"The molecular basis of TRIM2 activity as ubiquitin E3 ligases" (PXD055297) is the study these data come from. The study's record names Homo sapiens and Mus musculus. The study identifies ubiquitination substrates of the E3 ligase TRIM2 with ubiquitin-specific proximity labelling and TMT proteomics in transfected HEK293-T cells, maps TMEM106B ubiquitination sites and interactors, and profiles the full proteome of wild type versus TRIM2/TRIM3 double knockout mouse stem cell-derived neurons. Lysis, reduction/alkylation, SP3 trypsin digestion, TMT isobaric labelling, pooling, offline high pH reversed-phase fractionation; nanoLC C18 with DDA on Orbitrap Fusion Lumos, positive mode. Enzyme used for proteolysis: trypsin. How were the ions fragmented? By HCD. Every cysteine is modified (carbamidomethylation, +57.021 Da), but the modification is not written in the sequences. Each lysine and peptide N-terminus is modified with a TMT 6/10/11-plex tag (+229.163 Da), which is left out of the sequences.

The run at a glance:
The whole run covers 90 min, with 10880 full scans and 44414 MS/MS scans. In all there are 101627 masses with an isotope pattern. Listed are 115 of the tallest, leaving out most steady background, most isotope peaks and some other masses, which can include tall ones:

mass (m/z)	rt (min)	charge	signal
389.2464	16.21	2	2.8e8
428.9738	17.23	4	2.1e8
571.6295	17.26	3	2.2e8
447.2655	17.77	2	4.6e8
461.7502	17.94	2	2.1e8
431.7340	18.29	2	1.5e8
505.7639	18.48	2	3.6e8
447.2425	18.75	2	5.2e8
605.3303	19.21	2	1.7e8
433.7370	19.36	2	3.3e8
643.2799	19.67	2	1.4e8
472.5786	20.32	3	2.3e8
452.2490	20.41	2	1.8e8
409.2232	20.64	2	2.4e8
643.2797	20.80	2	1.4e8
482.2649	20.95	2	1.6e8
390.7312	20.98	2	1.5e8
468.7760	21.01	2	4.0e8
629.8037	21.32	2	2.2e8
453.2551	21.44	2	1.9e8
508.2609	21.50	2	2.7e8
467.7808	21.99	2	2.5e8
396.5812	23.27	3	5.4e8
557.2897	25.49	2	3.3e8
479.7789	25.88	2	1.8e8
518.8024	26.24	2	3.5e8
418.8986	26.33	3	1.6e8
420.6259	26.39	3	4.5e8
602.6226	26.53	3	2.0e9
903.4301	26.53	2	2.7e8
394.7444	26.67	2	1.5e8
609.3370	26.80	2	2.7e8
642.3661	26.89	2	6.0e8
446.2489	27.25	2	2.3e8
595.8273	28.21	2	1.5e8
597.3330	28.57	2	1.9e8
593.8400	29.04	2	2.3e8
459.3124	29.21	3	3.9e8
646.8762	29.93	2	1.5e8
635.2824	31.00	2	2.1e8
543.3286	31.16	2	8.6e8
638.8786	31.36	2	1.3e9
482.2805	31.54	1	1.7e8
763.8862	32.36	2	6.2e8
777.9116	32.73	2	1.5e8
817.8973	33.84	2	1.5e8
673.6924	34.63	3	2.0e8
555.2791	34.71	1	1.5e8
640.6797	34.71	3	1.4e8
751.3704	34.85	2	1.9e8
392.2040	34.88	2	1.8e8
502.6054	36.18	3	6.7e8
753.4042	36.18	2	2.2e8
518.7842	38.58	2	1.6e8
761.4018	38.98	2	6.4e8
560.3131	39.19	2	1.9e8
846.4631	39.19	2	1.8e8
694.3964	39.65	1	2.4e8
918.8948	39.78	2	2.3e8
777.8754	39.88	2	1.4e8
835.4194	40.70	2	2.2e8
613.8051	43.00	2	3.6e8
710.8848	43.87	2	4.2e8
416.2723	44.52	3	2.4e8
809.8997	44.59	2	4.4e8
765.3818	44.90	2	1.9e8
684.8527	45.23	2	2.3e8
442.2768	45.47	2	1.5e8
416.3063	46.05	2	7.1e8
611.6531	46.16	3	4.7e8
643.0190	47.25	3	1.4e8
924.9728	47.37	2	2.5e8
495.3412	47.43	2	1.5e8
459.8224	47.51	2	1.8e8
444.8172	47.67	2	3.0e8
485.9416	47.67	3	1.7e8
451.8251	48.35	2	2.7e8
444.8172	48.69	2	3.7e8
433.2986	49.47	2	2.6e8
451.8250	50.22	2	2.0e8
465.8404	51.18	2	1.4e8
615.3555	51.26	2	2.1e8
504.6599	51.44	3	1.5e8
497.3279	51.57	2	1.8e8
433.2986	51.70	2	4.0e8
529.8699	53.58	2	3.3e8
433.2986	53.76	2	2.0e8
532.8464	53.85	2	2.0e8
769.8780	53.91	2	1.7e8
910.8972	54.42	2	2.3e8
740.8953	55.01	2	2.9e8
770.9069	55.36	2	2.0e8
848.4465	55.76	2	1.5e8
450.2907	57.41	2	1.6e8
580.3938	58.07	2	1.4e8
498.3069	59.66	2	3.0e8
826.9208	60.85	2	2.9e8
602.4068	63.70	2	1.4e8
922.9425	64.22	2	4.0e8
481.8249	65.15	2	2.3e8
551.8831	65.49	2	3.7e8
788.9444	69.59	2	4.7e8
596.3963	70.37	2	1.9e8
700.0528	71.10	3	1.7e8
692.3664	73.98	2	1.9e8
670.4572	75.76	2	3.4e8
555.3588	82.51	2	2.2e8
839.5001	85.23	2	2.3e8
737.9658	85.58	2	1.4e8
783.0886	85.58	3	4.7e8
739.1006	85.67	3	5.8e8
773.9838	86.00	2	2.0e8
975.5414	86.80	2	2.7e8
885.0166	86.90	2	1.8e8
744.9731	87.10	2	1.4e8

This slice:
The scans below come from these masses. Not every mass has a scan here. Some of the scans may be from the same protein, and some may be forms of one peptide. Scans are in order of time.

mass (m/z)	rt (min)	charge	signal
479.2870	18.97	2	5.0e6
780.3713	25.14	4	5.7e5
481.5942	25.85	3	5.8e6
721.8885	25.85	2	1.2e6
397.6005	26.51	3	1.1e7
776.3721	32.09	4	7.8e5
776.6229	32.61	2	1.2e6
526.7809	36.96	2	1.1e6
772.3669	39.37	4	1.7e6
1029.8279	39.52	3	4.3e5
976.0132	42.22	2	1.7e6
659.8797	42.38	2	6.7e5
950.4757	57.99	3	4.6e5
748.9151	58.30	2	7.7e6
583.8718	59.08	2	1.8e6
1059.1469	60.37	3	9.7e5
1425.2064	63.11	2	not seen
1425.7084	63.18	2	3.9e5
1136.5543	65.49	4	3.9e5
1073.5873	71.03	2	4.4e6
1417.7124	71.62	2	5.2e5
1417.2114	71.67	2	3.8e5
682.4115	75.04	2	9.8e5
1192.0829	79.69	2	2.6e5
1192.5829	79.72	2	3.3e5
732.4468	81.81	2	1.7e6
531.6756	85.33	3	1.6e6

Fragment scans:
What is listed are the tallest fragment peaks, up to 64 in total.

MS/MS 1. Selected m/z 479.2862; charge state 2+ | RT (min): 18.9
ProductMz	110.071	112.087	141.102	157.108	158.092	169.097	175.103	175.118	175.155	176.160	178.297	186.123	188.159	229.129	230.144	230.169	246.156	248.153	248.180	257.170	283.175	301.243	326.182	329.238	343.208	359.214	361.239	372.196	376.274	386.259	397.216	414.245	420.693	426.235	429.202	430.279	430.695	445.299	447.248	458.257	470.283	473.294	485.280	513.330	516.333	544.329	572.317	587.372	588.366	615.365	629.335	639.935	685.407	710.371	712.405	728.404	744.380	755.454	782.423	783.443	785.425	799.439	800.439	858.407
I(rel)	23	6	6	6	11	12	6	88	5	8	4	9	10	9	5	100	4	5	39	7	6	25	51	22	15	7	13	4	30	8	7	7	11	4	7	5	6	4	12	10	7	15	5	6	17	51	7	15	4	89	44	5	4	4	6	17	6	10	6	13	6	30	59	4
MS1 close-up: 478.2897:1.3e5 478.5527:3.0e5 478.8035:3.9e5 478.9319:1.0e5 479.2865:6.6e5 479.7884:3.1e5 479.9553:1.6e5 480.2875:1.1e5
Sequence: VGSAAPAR
Confidence in the match: near certain
Ions assigned:
m/z 112.09: R-NH3 immonium
m/z 141.10: int. AP-CO
m/z 157.11: y1-H2O
m/z 158.09: y1-NH3
m/z 169.10: int. AP
m/z 175.12: y1
m/z 229.13: y2-NH3
m/z 230.17: whole tag
m/z 246.16: y2
m/z 301.24: a1
m/z 326.18: y3-NH3
m/z 329.24: b1
m/z 343.21: y3
m/z 386.26: b2
m/z 397.22: y4-NH3
m/z 414.25: y4
m/z 445.30: a3
m/z 470.28: precursor-H2O^2+
m/z 473.29: b3
m/z 485.28: y5
m/z 516.33: a4
m/z 544.33: b4
m/z 572.32: y6
m/z 587.37: a5
m/z 615.37: b5
m/z 629.34: y7

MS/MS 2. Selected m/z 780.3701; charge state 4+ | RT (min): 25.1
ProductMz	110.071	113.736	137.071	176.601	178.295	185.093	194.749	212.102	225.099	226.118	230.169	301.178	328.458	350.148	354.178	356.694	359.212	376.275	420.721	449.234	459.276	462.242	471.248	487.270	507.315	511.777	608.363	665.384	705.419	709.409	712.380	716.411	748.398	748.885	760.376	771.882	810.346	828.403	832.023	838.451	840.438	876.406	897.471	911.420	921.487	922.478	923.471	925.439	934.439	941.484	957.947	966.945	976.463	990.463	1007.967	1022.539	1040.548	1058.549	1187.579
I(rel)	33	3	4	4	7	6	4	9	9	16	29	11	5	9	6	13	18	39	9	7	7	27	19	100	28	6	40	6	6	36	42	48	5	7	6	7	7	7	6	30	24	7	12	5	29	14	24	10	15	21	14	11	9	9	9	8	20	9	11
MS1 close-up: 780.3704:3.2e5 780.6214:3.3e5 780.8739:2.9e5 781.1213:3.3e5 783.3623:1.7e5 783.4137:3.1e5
Sequence: EQPQQTVM(+15.99)PDHSQSASHM(+15.99)ETTMK
Confidence in the match: near certain
Ions assigned:
m/z 110.07: H immonium
m/z 225.10: int. HS
m/z 226.12: int. QP
m/z 230.17: whole tag
m/z 350.15: int. PDH
m/z 354.18: int. QPQ
m/z 359.21: b1
m/z 376.28: y1
m/z 459.28: a2
m/z 487.27: b2
m/z 507.32: y2
m/z 608.36: y3
m/z 709.41: y4
m/z 712.38: b4
m/z 838.45: y5
m/z 840.44: b5
m/z 876.41: b13^2+
m/z 911.42: b14-NH3^2+
m/z 921.49: y6-CH4SO
m/z 923.47: b6-H2O
m/z 941.48: b6
m/z 1022.54: b7-H2O
m/z 1040.55: b7
m/z 1058.55: y7-CH4SO
m/z 1187.58: b8

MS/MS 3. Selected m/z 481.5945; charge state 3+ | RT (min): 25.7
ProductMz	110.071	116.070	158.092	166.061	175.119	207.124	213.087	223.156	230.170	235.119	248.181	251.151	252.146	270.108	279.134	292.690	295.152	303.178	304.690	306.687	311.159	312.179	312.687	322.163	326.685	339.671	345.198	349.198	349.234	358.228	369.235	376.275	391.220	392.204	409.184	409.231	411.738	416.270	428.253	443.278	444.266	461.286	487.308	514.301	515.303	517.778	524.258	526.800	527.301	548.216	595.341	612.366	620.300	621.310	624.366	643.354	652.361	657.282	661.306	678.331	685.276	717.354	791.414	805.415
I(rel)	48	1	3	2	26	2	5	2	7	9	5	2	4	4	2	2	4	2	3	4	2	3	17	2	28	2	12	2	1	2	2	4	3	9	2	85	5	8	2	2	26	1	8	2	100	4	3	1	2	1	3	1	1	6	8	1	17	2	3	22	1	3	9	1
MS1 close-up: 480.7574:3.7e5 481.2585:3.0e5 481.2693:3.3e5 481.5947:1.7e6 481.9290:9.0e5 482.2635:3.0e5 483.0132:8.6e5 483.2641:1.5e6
Sequence: DVAHLGPDPHR
Confidence in the match: near certain
Ions assigned:
m/z 110.07: H immonium
m/z 158.09: y1-NH3
m/z 175.12: y1
m/z 207.12: int. PH-CO
m/z 213.09: int. PD
m/z 223.16: int. HL-CO
m/z 230.17: whole tag
m/z 235.12: int. PH
m/z 251.15: int. HL
m/z 270.11: int. GPD
m/z 295.15: y2-NH3
m/z 311.16: y5^2+
m/z 312.18: y2
m/z 326.69: b4^2+
m/z 339.67: y6^2+
m/z 345.20: b1
m/z 391.22: y3-H2O
m/z 392.20: y3-NH3
m/z 409.23: y3
m/z 411.74: b6^2+
m/z 416.27: a2
m/z 444.27: b2
m/z 487.31: a3
m/z 515.30: b3
m/z 517.78: b8^2+
m/z 524.26: y4
m/z 621.31: y5
m/z 624.37: a4
m/z 652.36: b4
m/z 661.31: y6-NH3
m/z 678.33: y6
m/z 791.41: y7

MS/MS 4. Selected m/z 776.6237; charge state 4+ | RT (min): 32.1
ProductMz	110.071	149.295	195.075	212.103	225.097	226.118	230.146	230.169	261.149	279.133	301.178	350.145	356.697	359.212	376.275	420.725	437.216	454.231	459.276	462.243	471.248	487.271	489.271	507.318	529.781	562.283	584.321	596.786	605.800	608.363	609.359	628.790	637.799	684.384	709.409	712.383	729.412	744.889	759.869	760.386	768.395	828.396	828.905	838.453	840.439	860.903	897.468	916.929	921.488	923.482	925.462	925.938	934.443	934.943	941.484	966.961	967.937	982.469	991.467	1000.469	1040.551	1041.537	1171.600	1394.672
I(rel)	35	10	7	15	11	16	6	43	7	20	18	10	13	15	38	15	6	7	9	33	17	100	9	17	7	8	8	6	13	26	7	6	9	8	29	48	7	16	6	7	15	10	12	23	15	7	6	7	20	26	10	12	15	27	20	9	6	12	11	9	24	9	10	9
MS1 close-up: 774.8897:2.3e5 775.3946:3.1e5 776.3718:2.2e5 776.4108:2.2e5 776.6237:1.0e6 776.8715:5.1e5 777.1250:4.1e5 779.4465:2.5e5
Sequence: EQPQQTVMPDHSQSASHM(+15.99)ETTMK as its M+1 isotope
Confidence in the match: very likely
Alternatives: EQPQQTVMP(+15.99)DHSQSASHMETTMK as its M+1 isotope (long shot); EQPQQTVM(+15.99)PDHSQSASHMETTMK as its M+1 isotope (long shot)
Ions assigned, taking the likeliest candidate:
m/z 110.07: H immonium
m/z 225.10: int. HS
m/z 226.12: int. QP
m/z 230.17: whole tag
m/z 350.15: int. PDH
m/z 359.21: b1
m/z 376.28: y1
m/z 459.28: a2
m/z 487.27: b2
m/z 507.32: y2
m/z 584.32: b3
m/z 596.79: y8-NH3^2+
m/z 608.36: y3
m/z 684.38: a4
m/z 709.41: y4
m/z 712.38: b4
m/z 838.45: y5
m/z 840.44: b5
m/z 921.49: y6-CH4SO
m/z 923.48: b6-H2O
m/z 941.48: b6
m/z 1040.55: b7
m/z 1171.60: b8

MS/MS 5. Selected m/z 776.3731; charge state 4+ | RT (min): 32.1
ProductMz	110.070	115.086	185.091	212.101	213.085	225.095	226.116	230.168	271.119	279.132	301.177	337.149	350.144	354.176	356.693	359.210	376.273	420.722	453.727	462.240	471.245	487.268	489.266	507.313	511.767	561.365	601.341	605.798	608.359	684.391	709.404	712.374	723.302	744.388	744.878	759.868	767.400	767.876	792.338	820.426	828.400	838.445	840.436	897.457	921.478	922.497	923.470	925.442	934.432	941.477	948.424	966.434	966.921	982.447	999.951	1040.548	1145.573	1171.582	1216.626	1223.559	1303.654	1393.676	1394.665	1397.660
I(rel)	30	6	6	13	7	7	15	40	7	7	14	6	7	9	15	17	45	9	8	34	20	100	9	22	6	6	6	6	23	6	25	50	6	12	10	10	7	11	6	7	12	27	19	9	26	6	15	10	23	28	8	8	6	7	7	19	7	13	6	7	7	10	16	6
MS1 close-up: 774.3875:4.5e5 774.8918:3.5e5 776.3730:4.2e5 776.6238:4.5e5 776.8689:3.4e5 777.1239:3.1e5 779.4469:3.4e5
Against scan 2, this peptide measures about 15.99 Da lighter. Shared peaks include that scan's b5, b6, b7, y1, y2, y3, y4 and y5. Shifted by that mass: scan 2's b8 to 1171.58.
Sequence: EQPQQTVMPDHSQSASHM(+15.99)ETTMK
Confidence in the match: near certain
Ions assigned:
m/z 110.07: H immonium
m/z 185.09: int. PD-CO
m/z 213.09: int. PD
m/z 225.10: int. HS
m/z 226.12: int. QP
m/z 230.17: whole tag
m/z 350.14: int. PDH
m/z 354.18: int. QPQ
m/z 359.21: b1
m/z 376.27: y1
m/z 487.27: b2
m/z 507.31: y2
m/z 608.36: y3
m/z 709.40: y4
m/z 712.37: b4
m/z 820.43: y5-H2O
m/z 838.45: y5
m/z 840.44: b5
m/z 921.48: y6-CH4SO
m/z 923.47: b6-H2O
m/z 934.43: y15-CH4SO^2+
m/z 941.48: b6
m/z 966.43: y15^2+
m/z 982.45: b16-NH3^2+
m/z 1040.55: b7
m/z 1145.57: y8-CH4SO
m/z 1171.58: b8

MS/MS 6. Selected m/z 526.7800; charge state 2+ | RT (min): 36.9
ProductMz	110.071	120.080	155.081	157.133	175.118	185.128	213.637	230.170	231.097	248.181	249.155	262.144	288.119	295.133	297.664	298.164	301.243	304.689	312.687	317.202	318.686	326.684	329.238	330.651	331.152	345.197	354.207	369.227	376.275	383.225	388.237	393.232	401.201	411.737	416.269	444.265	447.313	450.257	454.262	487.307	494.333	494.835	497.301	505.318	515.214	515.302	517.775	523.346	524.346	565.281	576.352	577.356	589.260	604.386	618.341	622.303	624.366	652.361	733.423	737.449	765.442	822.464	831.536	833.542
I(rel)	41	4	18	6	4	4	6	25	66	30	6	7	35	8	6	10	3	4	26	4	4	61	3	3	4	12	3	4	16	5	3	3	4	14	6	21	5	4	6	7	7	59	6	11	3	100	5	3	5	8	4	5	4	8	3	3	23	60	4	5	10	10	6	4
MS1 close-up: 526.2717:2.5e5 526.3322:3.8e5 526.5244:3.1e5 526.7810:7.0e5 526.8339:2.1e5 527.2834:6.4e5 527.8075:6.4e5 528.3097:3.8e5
Relative to scan 3, the neutral mass is about 390.22 Da lighter. Shared peaks include scan 3's b1, b2, b3, b4, b4^2+ and b6^2+. Shifted by that mass: scan 3's y5 to 231.10 (y2 here), y6 to 288.12 (y3 here), y7 to 401.20 (y4 here).
Sequence: DVAHLGPD
Confidence in the match: very likely
Ions assigned:
m/z 110.07: H immonium
m/z 155.08: int. GP
m/z 230.17: whole tag
m/z 231.10: y2
m/z 288.12: y3
m/z 317.20: a1
m/z 326.68: b4^2+
m/z 345.20: b1
m/z 383.23: b5^2+
m/z 401.20: y4
m/z 411.74: b6^2+
m/z 416.27: a2
m/z 444.27: b2
m/z 487.31: a3
m/z 515.30: b3
m/z 517.78: precursor-H2O^2+
m/z 624.37: a4
m/z 652.36: b4
m/z 737.45: a5
m/z 765.44: b5
m/z 822.46: b6

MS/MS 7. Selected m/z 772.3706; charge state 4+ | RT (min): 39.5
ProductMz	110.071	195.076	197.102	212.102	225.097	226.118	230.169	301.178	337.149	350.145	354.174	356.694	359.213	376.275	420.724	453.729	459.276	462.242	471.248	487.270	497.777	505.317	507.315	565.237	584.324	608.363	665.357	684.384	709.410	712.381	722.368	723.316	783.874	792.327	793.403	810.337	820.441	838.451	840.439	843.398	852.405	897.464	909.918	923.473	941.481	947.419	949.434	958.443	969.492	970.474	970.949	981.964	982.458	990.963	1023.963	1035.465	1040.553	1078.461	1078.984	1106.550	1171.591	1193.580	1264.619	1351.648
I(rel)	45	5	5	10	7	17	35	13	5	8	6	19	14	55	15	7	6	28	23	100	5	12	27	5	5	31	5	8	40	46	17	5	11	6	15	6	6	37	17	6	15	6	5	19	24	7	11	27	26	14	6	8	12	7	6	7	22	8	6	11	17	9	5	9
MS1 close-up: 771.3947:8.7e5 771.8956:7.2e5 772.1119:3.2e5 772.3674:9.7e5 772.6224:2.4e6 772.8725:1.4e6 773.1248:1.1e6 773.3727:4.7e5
Compared with scan 5, the neutral mass is about 16.01 Da lighter. The peaks in common include that scan's b6, b7, b8, y1, y2, y3, y4 and y5. Shifted by that mass, divided by the ion's charge: scan 5's y15^2+ to 958.44.
Sequence: EQPQQTVMPDHSQSASHMETTMK
Confidence in the match: near certain
Ions assigned:
m/z 110.07: H immonium
m/z 197.10: int. HS-CO
m/z 225.10: int. HS
m/z 226.12: int. QP
m/z 230.17: whole tag
m/z 350.15: int. PDH
m/z 354.17: int. QPQ
m/z 359.21: b1
m/z 376.28: y1
m/z 459.28: a2
m/z 487.27: b2
m/z 507.32: y2
m/z 565.24: int. PDHSQ
m/z 584.32: b3
m/z 608.36: y3
m/z 684.38: a4
m/z 709.41: y4
m/z 712.38: b4
m/z 783.87: y12^2+
m/z 820.44: y5-H2O
m/z 838.45: y5
m/z 840.44: b5
m/z 843.40: y13-H2O^2+
m/z 852.41: y13^2+
m/z 909.92: y14^2+
m/z 923.47: b6-H2O
m/z 941.48: b6
m/z 949.43: y15-H2O^2+
m/z 958.44: y15^2+
m/z 969.49: y6
m/z 981.96: b16-H2O^2+
m/z 982.46: b16-NH3^2+
m/z 990.96: b16^2+
m/z 1023.96: y16^2+
m/z 1040.55: b7
m/z 1106.55: y7
m/z 1171.59: b8
m/z 1193.58: y8
m/z 1264.62: y9
m/z 1351.65: y10

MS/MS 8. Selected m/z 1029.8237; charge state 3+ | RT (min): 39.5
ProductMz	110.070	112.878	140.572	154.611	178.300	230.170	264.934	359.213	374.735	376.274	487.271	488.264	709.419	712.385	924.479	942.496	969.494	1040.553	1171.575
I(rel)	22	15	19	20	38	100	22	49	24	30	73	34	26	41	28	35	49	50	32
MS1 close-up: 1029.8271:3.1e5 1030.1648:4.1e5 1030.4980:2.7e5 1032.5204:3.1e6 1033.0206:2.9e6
Compared with scan 7, this peptide measures about 1.00 Da heavier. Recurring here: scan 7's b1, b2, b4, b7, b8, y1, y4 and y6.
Sequence: EQPQQTVMPDHSQ(+0.98)SASHMETTMK
Confidence in the match: likely
Alternatives: EQPQQTVMPDHSQSASHMETTMK as its M+1 isotope (long shot)
Ions assigned, taking the likeliest candidate:
m/z 110.07: H immonium
m/z 230.17: whole tag
m/z 359.21: b1
m/z 376.27: y1
m/z 487.27: b2
m/z 709.42: y4
m/z 712.39: b4
m/z 924.48: b6-NH3
m/z 969.49: y6
m/z 1040.55: b7
m/z 1171.58: b8

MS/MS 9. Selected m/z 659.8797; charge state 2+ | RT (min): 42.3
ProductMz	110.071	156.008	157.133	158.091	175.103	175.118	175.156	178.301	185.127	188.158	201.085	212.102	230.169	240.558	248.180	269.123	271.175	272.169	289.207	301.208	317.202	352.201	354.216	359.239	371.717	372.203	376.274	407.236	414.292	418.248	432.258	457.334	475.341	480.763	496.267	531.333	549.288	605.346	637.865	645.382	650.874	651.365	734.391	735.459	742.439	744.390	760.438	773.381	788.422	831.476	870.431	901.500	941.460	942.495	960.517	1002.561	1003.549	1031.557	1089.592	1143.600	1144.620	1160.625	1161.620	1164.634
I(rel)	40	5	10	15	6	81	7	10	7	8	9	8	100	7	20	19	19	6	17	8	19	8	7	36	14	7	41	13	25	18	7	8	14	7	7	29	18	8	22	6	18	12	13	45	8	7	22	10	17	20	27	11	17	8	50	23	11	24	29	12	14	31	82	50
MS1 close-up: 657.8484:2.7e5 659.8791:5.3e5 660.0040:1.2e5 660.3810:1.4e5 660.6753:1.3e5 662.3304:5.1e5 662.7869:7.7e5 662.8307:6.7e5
Sequence: STIQTAEALR
Confidence in the match: near certain
Ions assigned:
m/z 158.09: y1-NH3
m/z 175.12: y1
m/z 230.17: whole tag
m/z 271.18: y2-NH3
m/z 289.21: a1
m/z 317.20: b1
m/z 359.24: y3
m/z 418.25: b2
m/z 531.33: b3
m/z 650.87: precursor-H2O^2+
m/z 651.37: precursor-NH3^2+
m/z 760.44: b5
m/z 788.42: y7
m/z 831.48: b6
m/z 901.50: y8
m/z 942.50: b7-H2O
m/z 960.52: b7
m/z 1002.56: y9
m/z 1031.56: b8

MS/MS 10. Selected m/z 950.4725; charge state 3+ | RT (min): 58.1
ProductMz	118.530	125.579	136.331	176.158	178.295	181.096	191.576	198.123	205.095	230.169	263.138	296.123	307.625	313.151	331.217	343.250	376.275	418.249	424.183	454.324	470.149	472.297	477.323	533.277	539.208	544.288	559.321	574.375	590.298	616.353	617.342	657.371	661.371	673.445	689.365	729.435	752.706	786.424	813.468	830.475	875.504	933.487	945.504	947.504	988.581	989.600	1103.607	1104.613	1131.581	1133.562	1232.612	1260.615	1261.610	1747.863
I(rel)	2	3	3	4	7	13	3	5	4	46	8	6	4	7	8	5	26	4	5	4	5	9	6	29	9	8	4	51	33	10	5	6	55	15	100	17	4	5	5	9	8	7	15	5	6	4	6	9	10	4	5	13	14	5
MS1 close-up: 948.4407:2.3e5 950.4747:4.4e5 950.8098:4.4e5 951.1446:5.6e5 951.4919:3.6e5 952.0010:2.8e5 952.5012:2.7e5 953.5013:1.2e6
Sequence: LESGLTNGEEPM(+15.99)DQDLSDVPTK
Confidence in the match: near certain
Ions assigned:
m/z 230.17: whole tag
m/z 343.25: b1
m/z 376.28: y1
m/z 472.30: b2
m/z 477.32: y2
m/z 559.32: b3
m/z 574.38: y3
m/z 616.35: b4
m/z 673.45: y4
m/z 729.44: b5
m/z 830.48: b6
m/z 875.50: y6
m/z 988.58: y7
m/z 1103.61: y8

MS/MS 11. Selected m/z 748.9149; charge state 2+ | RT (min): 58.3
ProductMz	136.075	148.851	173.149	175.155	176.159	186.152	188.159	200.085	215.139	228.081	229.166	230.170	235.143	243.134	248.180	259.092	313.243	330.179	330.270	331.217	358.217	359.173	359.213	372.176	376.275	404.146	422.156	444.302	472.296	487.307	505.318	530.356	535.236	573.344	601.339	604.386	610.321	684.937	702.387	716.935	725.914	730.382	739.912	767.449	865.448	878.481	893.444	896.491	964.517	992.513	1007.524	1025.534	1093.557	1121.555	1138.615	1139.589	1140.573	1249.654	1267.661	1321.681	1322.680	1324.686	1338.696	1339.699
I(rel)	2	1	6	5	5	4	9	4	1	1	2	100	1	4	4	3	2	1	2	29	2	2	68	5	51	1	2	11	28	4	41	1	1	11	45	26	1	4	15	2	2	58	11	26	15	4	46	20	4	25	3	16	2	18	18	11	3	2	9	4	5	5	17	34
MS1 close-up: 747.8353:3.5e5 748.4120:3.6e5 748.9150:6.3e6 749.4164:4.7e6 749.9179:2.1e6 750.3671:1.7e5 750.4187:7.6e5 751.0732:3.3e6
Sequence: ELEEYVEK
Confidence in the match: near certain
Ions assigned:
m/z 136.08: Y immonium
m/z 215.14: int. LE-CO
m/z 230.17: whole tag
m/z 243.13: int. LE
m/z 259.09: int. EE
m/z 331.22: a1
m/z 359.21: b1
m/z 372.18: int. LEE
m/z 376.28: y1
m/z 404.15: int. EEY-H2O
m/z 422.16: int. EEY
m/z 444.30: a2
m/z 472.30: b2
m/z 487.31: y2-H2O
m/z 505.32: y2
m/z 535.24: int. LEEY
m/z 573.34: a3
m/z 601.34: b3
m/z 604.39: y3
m/z 702.39: a4
m/z 730.38: b4
m/z 739.91: precursor-H2O^2+
m/z 767.45: y4
m/z 865.45: a5
m/z 878.48: y5-H2O
m/z 893.44: b5
m/z 896.49: y5
m/z 964.52: a6
m/z 992.51: b6
m/z 1007.52: y6-H2O
m/z 1025.53: y6
m/z 1093.56: a7
m/z 1121.56: b7
m/z 1138.62: y7

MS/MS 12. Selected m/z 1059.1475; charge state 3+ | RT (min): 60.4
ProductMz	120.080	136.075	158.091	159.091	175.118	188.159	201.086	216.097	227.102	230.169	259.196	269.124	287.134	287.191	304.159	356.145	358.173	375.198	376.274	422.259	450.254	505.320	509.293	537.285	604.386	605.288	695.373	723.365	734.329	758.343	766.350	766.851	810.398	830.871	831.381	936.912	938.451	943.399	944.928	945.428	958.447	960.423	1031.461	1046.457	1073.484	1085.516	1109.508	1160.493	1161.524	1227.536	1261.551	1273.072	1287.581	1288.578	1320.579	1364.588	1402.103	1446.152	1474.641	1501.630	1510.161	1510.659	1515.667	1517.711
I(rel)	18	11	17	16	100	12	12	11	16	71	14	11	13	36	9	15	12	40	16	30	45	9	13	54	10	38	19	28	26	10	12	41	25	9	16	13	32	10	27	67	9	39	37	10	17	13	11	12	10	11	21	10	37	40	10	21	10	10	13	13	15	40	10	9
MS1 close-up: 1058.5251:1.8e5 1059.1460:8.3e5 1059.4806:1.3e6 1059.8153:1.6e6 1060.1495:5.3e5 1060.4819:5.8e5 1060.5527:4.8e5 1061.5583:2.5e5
Sequence: GYSWSQFSDVEENRTEAPEETEAER
Confidence in the match: near certain
Ions assigned:
m/z 120.08: F immonium
m/z 136.08: Y immonium
m/z 158.09: y1-NH3
m/z 159.09: W immonium
m/z 175.12: y1
m/z 201.09: int. EA
m/z 216.10: int. SQ
m/z 227.10: int. PE
m/z 230.17: whole tag
m/z 259.20: a1
m/z 287.13: y2-NH3
m/z 287.19: b1
m/z 304.16: y2
m/z 356.15: int. PEE
m/z 358.17: y3-NH3
m/z 375.20: y3
m/z 422.26: a2
m/z 450.25: b2
m/z 509.29: a3
m/z 537.29: b3
m/z 605.29: y5
m/z 695.37: a4
m/z 723.37: b4
m/z 734.33: y6
m/z 766.35: y13^2+
m/z 810.40: b5
m/z 830.87: y14^2+
m/z 938.45: b6
m/z 943.40: y8-NH3
m/z 944.93: y16^2+
m/z 960.42: y8
m/z 1031.46: y9
m/z 1085.52: b7
m/z 1160.49: y10
m/z 1261.55: y11
m/z 1287.58: b9
m/z 1288.58: b9 isotope

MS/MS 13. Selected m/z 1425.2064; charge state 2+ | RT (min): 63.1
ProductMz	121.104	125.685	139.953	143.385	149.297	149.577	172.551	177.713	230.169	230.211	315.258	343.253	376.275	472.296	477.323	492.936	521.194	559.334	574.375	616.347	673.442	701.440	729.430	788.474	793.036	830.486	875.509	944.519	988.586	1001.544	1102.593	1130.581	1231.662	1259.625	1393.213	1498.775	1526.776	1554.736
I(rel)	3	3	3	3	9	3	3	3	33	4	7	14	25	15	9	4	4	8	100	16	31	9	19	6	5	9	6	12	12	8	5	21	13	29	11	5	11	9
Same neutral mass as scan 10, at another charge, but 5 min later. Shared peaks include scan 10's b5, b6, y1, y2, y3, y4, y6 and y7.
Sequence: LESGLTNGEEPM(+15.99)DQDLSDVPTK
Confidence in the match: near certain
Ions assigned:
m/z 230.17: whole tag
m/z 315.26: a1
m/z 343.25: b1
m/z 376.28: y1
m/z 472.30: b2
m/z 477.32: y2
m/z 559.33: b3
m/z 574.38: y3
m/z 616.35: b4
m/z 673.44: y4
m/z 701.44: a5
m/z 729.43: b5
m/z 788.47: y5
m/z 830.49: b6
m/z 875.51: y6
m/z 944.52: b7
m/z 988.59: y7
m/z 1001.54: b8
m/z 1102.59: a9
m/z 1130.58: b9
m/z 1231.66: y9
m/z 1259.63: b10
m/z 1393.21: precursor-CH4SO^2+
m/z 1526.78: y12-CH4SO
m/z 1554.74: b13-CH4SO

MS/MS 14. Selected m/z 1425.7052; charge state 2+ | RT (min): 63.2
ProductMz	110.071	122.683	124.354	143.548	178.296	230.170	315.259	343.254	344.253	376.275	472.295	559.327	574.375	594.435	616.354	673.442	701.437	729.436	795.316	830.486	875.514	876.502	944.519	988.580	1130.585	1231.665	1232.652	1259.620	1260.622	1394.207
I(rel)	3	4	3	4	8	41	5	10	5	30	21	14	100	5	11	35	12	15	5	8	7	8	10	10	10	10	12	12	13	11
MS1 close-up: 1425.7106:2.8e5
Sequence: LESGLTNGEEPM(+15.99)DQDLSDVPTK as its M+1 isotope
Confidence in the match: likely
Alternatives: LESGLTNGEEPM(+15.99)DQ(+0.98)DLSDVPTK (long shot); LESGLTNGEEP(+15.99)MDQDLSDVPTK as its M+1 isotope (long shot)
Ions assigned, taking the likeliest candidate:
m/z 230.17: whole tag
m/z 315.26: a1
m/z 343.25: b1
m/z 376.28: y1
m/z 472.30: b2
m/z 559.33: b3
m/z 574.38: y3
m/z 616.35: b4
m/z 673.44: y4
m/z 701.44: a5
m/z 729.44: b5
m/z 830.49: b6
m/z 875.51: y6
m/z 944.52: b7
m/z 988.58: y7
m/z 1130.59: b9
m/z 1231.67: y9
m/z 1259.62: b10
m/z 1260.62: b10 isotope

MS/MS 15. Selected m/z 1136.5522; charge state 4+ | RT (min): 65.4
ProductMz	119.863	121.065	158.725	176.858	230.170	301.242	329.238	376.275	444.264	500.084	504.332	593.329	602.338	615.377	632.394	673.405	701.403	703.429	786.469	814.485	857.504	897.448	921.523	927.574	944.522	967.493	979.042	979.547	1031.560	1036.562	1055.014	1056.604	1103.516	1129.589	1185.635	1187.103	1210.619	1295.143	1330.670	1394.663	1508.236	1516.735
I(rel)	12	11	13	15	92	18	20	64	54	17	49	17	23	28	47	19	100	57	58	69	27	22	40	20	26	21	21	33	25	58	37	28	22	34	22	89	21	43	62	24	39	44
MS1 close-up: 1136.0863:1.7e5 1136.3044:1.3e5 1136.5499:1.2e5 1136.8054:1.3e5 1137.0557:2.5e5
Sequence: VDTGVILEEGELKDDGEDSEM(+15.99)QVDAPSDSSAM(+15.99)AQQK
Confidence in the match: near certain
Ions assigned:
m/z 230.17: whole tag
m/z 301.24: a1
m/z 329.24: b1
m/z 376.28: y1
m/z 444.26: b2
m/z 504.33: y2
m/z 602.34: b4
m/z 632.39: y3
m/z 673.41: a5
m/z 701.40: b5
m/z 703.43: y4
m/z 786.47: y5-CH4SO
m/z 814.49: b6
m/z 857.50: y6-CH4SO
m/z 921.52: b13^2+
m/z 927.57: b7
m/z 979.04: b14^2+
m/z 979.55: b14^2+ isotope
m/z 1031.56: y8-CH4SO
m/z 1036.56: b15^2+
m/z 1056.60: b8
m/z 1129.59: b17^2+
m/z 1185.64: b9
m/z 1187.10: b18^2+
m/z 1295.14: b20^2+
m/z 1330.67: y11-CH4SO
m/z 1394.66: y11
m/z 1516.74: y13-CH4SO

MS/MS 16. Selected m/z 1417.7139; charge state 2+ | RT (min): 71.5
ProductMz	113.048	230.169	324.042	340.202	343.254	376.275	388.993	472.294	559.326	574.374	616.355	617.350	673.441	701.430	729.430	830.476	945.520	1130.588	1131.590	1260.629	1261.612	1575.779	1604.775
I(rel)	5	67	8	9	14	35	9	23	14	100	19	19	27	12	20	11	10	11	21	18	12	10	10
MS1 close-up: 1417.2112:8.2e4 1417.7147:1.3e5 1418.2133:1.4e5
Sequence: LESGLTNGEEPMDQDLSDVPTK as its M+1 isotope
Confidence in the match: very likely
Ions assigned:
m/z 230.17: whole tag
m/z 343.25: b1
m/z 376.28: y1
m/z 472.29: b2
m/z 559.33: b3
m/z 574.37: y3
m/z 616.36: b4
m/z 673.44: y4
m/z 729.43: b5
m/z 830.48: b6
m/z 1130.59: b9
m/z 1131.59: b9 isotope

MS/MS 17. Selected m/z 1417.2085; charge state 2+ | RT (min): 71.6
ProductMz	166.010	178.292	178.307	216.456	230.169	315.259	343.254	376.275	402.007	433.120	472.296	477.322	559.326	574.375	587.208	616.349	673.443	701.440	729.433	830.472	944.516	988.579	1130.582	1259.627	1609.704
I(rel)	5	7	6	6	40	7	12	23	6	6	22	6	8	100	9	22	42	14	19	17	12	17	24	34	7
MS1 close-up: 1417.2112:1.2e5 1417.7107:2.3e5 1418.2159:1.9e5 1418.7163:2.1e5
Against scan 10, this peptide measures about 15.99 Da lighter. Recurring here: that scan's b4, b5, b6, y1, y2, y3, y4 and y7.
Sequence: LESGLTNGEEPMDQDLSDVPTK
Confidence in the match: near certain
Ions assigned:
m/z 230.17: whole tag
m/z 315.26: a1
m/z 343.25: b1
m/z 376.28: y1
m/z 472.30: b2
m/z 477.32: y2
m/z 559.33: b3
m/z 574.38: y3
m/z 587.21: int. PMDQD
m/z 616.35: b4
m/z 673.44: y4
m/z 701.44: a5
m/z 729.43: b5
m/z 830.47: b6
m/z 944.52: b7
m/z 988.58: y7
m/z 1130.58: b9
m/z 1259.63: b10

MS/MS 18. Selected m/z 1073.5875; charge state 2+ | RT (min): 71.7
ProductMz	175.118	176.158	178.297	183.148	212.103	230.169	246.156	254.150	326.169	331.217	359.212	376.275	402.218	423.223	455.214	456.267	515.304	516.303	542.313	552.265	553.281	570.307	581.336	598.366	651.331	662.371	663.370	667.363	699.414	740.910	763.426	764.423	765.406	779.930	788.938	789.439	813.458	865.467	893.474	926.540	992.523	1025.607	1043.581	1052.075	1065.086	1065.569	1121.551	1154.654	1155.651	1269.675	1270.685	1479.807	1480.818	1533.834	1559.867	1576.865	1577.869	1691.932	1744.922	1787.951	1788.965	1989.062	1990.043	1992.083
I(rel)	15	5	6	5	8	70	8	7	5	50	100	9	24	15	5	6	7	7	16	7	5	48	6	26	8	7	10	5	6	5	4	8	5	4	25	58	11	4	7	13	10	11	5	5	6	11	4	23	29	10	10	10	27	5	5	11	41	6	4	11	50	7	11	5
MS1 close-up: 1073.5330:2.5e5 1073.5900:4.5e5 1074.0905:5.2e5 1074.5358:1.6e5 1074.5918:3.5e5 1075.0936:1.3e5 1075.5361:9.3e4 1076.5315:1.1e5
Sequence: EPNPPIDEVINTPGVVAR
Confidence in the match: near certain
Ions assigned:
m/z 175.12: y1
m/z 212.10: int. PN
m/z 230.17: whole tag
m/z 246.16: y2
m/z 254.15: int. PGV
m/z 326.17: int. PID
m/z 331.22: a1
m/z 359.21: b1
m/z 423.22: int. PPID
m/z 455.21: int. PIDE
m/z 456.27: b2
m/z 542.31: a3
m/z 552.27: int. PPIDE
m/z 553.28: b3-NH3
m/z 570.31: b3
m/z 581.34: y6-NH3
m/z 598.37: y6
m/z 651.33: int. PPIDEV
m/z 667.36: b4
m/z 699.41: y7
m/z 779.93: y15-H2O^2+
m/z 788.94: y15^2+
m/z 813.46: y8
m/z 926.54: y9
m/z 992.52: b7
m/z 1025.61: y10
m/z 1065.09: precursor-NH3^2+
m/z 1154.65: y11
m/z 1155.65: y11 isotope
m/z 1269.68: y12
m/z 1270.69: y12 isotope
m/z 1479.81: y14
m/z 1576.87: y15
m/z 1787.95: y17

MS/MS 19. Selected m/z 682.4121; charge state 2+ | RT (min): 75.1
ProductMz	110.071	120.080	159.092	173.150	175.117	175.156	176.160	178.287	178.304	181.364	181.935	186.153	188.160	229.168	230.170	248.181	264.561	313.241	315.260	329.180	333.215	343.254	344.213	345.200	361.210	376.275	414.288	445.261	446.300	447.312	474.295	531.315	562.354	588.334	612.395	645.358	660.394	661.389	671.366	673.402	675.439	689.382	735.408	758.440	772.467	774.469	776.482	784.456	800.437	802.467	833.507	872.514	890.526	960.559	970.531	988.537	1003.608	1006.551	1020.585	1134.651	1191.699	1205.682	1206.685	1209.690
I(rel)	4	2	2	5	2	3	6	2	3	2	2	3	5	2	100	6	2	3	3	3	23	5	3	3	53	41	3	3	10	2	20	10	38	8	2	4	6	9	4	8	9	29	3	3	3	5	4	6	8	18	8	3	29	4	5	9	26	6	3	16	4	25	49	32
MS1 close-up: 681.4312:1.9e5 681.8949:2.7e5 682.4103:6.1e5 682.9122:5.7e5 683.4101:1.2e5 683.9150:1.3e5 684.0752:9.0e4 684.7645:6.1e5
Sequence: MIGGTIWK
Confidence in the match: near certain
Ions assigned:
m/z 159.09: W immonium
m/z 230.17: whole tag
m/z 329.18: int. IGGT
m/z 333.22: a1
m/z 361.21: b1
m/z 376.28: y1
m/z 446.30: a2
m/z 474.30: b2
m/z 531.32: b3
m/z 562.35: y2
m/z 588.33: b4
m/z 661.39: a5
m/z 671.37: b5-H2O
m/z 673.40: precursor-H2O^2+
m/z 675.44: y3
m/z 689.38: b5
m/z 774.47: a6
m/z 776.48: y4
m/z 784.46: b6-H2O
m/z 802.47: b6
m/z 833.51: y5
m/z 872.51: y6-H2O
m/z 890.53: y6
m/z 970.53: b7-H2O
m/z 988.54: b7
m/z 1003.61: y7

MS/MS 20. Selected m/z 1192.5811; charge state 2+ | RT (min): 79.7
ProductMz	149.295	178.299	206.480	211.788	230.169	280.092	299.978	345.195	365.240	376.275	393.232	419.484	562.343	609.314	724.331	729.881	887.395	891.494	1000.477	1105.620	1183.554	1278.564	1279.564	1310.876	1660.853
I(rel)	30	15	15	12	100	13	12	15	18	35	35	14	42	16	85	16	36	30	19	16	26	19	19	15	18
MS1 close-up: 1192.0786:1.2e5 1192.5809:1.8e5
Sequence: YSEDYLYDVDSLEGEK as its M+1 isotope
Confidence in the match: near certain
Ions assigned:
m/z 230.17: whole tag
m/z 365.24: a1
m/z 376.28: y1
m/z 393.23: b1
m/z 562.34: y3
m/z 609.31: b3
m/z 724.33: b4
m/z 887.40: b5
m/z 891.49: y6
m/z 1000.48: b6
m/z 1183.55: precursor-NH3^2+
m/z 1278.56: b8
m/z 1279.56: b8 isotope

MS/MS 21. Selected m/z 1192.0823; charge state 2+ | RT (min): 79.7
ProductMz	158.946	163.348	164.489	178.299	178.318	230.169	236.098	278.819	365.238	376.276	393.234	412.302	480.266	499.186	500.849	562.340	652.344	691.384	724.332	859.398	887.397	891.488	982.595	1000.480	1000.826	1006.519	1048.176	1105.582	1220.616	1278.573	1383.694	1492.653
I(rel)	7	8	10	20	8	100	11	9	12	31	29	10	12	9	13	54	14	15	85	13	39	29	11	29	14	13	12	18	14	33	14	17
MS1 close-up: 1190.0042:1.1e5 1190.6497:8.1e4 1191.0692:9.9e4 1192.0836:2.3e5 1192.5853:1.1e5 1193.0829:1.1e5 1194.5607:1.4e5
Sequence: YSEDYLYDVDSLEGEK
Confidence in the match: near certain
Ions assigned:
m/z 230.17: whole tag
m/z 365.24: a1
m/z 376.28: y1
m/z 393.23: b1
m/z 480.27: b2
m/z 562.34: y3
m/z 691.38: y4
m/z 724.33: b4
m/z 859.40: a5
m/z 887.40: b5
m/z 891.49: y6
m/z 1000.48: b6
m/z 1006.52: y7
m/z 1105.58: y8
m/z 1220.62: y9
m/z 1278.57: b8
m/z 1383.69: y10
m/z 1492.65: b10

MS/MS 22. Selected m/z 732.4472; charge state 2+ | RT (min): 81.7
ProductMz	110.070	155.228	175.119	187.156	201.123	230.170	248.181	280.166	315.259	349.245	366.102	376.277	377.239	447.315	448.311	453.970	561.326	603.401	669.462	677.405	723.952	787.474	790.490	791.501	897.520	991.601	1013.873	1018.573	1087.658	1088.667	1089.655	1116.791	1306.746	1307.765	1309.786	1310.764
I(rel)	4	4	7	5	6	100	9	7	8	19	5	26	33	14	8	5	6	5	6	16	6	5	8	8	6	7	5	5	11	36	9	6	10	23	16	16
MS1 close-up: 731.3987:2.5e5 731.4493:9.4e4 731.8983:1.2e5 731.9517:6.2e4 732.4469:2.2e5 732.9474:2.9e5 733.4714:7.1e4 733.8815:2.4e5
Sequence: FPSLLTEAK
Confidence in the match: very likely
Ions assigned:
m/z 230.17: whole tag
m/z 349.25: a1
m/z 376.28: y1
m/z 377.24: b1
m/z 447.32: y2
m/z 561.33: b3
m/z 677.41: y4
m/z 790.49: y5
m/z 1087.66: y8

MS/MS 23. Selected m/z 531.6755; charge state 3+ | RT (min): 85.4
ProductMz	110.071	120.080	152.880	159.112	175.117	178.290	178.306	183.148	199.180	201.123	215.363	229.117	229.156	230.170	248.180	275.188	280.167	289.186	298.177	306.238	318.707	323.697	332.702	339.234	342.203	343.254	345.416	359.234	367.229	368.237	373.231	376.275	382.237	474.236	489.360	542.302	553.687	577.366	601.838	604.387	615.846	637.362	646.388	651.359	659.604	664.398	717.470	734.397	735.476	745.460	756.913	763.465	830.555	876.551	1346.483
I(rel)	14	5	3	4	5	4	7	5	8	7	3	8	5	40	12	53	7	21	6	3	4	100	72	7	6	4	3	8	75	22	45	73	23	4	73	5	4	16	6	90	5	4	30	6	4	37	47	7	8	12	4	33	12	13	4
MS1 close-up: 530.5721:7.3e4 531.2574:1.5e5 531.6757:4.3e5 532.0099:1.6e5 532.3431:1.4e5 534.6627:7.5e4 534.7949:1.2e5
Sequence: HPLSVLLDLK
Confidence in the match: near certain
Ions assigned:
m/z 110.07: H immonium
m/z 201.12: int. LS
m/z 229.12: int. LD
m/z 230.17: whole tag
m/z 280.17: int. PLS-H2O
m/z 289.19: b3^2+
m/z 298.18: int. PLS
m/z 323.70: b4-H2O^2+
m/z 332.70: b4^2+
m/z 339.23: a1
m/z 342.20: int. LLD
m/z 367.23: b1
m/z 373.23: b5-H2O^2+
m/z 376.28: y1
m/z 382.24: b5^2+
m/z 489.36: y2
m/z 577.37: b3
m/z 604.39: y3
m/z 646.39: b4-H2O
m/z 664.40: b4
m/z 717.47: y4
m/z 735.48: a5
m/z 745.46: b5-H2O
m/z 763.47: b5
m/z 830.56: y5
m/z 876.55: b6

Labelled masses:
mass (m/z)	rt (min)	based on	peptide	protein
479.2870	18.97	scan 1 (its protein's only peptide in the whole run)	VGSAAPAR	Fam8a1 (rests on one peptide)
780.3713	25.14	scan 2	EQPQQTVM(+15.99)PDHSQSASHM(+15.99)ETTMK	Thoc5
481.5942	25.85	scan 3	DVAHLGPDPHR	Dpysl2
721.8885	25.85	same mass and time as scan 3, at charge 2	DVAHLGPDPHR	Dpysl2
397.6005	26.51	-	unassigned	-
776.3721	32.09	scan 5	EQPQQTVMPDHSQSASHM(+15.99)ETTMK	Thoc5
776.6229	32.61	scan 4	EQPQQTVMPDHSQSASHM(+15.99)ETTMK as its M+1 isotope (site uncertain)	Thoc5
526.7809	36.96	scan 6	DVAHLGPD	Dpysl2
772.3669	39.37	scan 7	EQPQQTVMPDHSQSASHMETTMK	Thoc5
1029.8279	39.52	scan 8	EQPQQTVMPDHSQ(+0.98)SASHMETTMK (uncertain)	Thoc5
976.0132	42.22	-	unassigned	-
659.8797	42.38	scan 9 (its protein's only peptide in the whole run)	STIQTAEALR	PFKFB3 (rests on one peptide)
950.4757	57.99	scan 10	LESGLTNGEEPM(+15.99)DQDLSDVPTK	Cpsf2
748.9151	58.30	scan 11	ELEEYVEK	Cpsf2
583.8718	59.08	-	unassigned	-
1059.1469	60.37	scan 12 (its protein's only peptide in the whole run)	GYSWSQFSDVEENRTEAPEETEAER	Bcl2l1 (rests on one peptide)
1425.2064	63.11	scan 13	LESGLTNGEEPM(+15.99)DQDLSDVPTK	Cpsf2
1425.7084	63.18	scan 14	LESGLTNGEEPM(+15.99)DQDLSDVPTK as its M+1 isotope (modification uncertain)	Cpsf2
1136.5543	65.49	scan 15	VDTGVILEEGELKDDGEDSEM(+15.99)QVDAPSDSSAM(+15.99)AQQK	Cpsf2
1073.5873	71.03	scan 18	EPNPPIDEVINTPGVVAR	Kpna1
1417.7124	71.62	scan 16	LESGLTNGEEPMDQDLSDVPTK as its M+1 isotope	Cpsf2
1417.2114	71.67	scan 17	LESGLTNGEEPMDQDLSDVPTK	Cpsf2
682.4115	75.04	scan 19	MIGGTIWK	Cpsf2
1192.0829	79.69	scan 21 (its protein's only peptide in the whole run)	YSEDYLYDVDSLEGEK	Nexmif (rests on one peptide)
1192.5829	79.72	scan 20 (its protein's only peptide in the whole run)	YSEDYLYDVDSLEGEK as its M+1 isotope	Nexmif (rests on one peptide)
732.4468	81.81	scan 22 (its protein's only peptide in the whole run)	FPSLLTEAK	Dcun1d3 (rests on one peptide)
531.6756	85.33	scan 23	HPLSVLLDLK	Thoc5

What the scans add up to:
- Scans 2, 4, 5, 7, 8 and 23: 2 peptides of THO complex subunit 5 homolog (Thoc5, Q8BKT7). These scans cover residues 344-353 and 455-477 of its 683 residues.
- Scans 3 and 6: 2 peptides of Dihydropyrimidinase-related protein 2 (Dpysl2, A0AAQ4VMY7). These scans cover residues 70-80 of its 673 residues.
- Scans 10, 11, 13, 14, 15, 16, 17 and 19: 4 peptides of Cleavage and polyadenylation specificity factor subunit 2 (Cpsf2, O35218). These scans cover residues 154-161, 391-398, 500-521 and 642-677 of its 782 residues.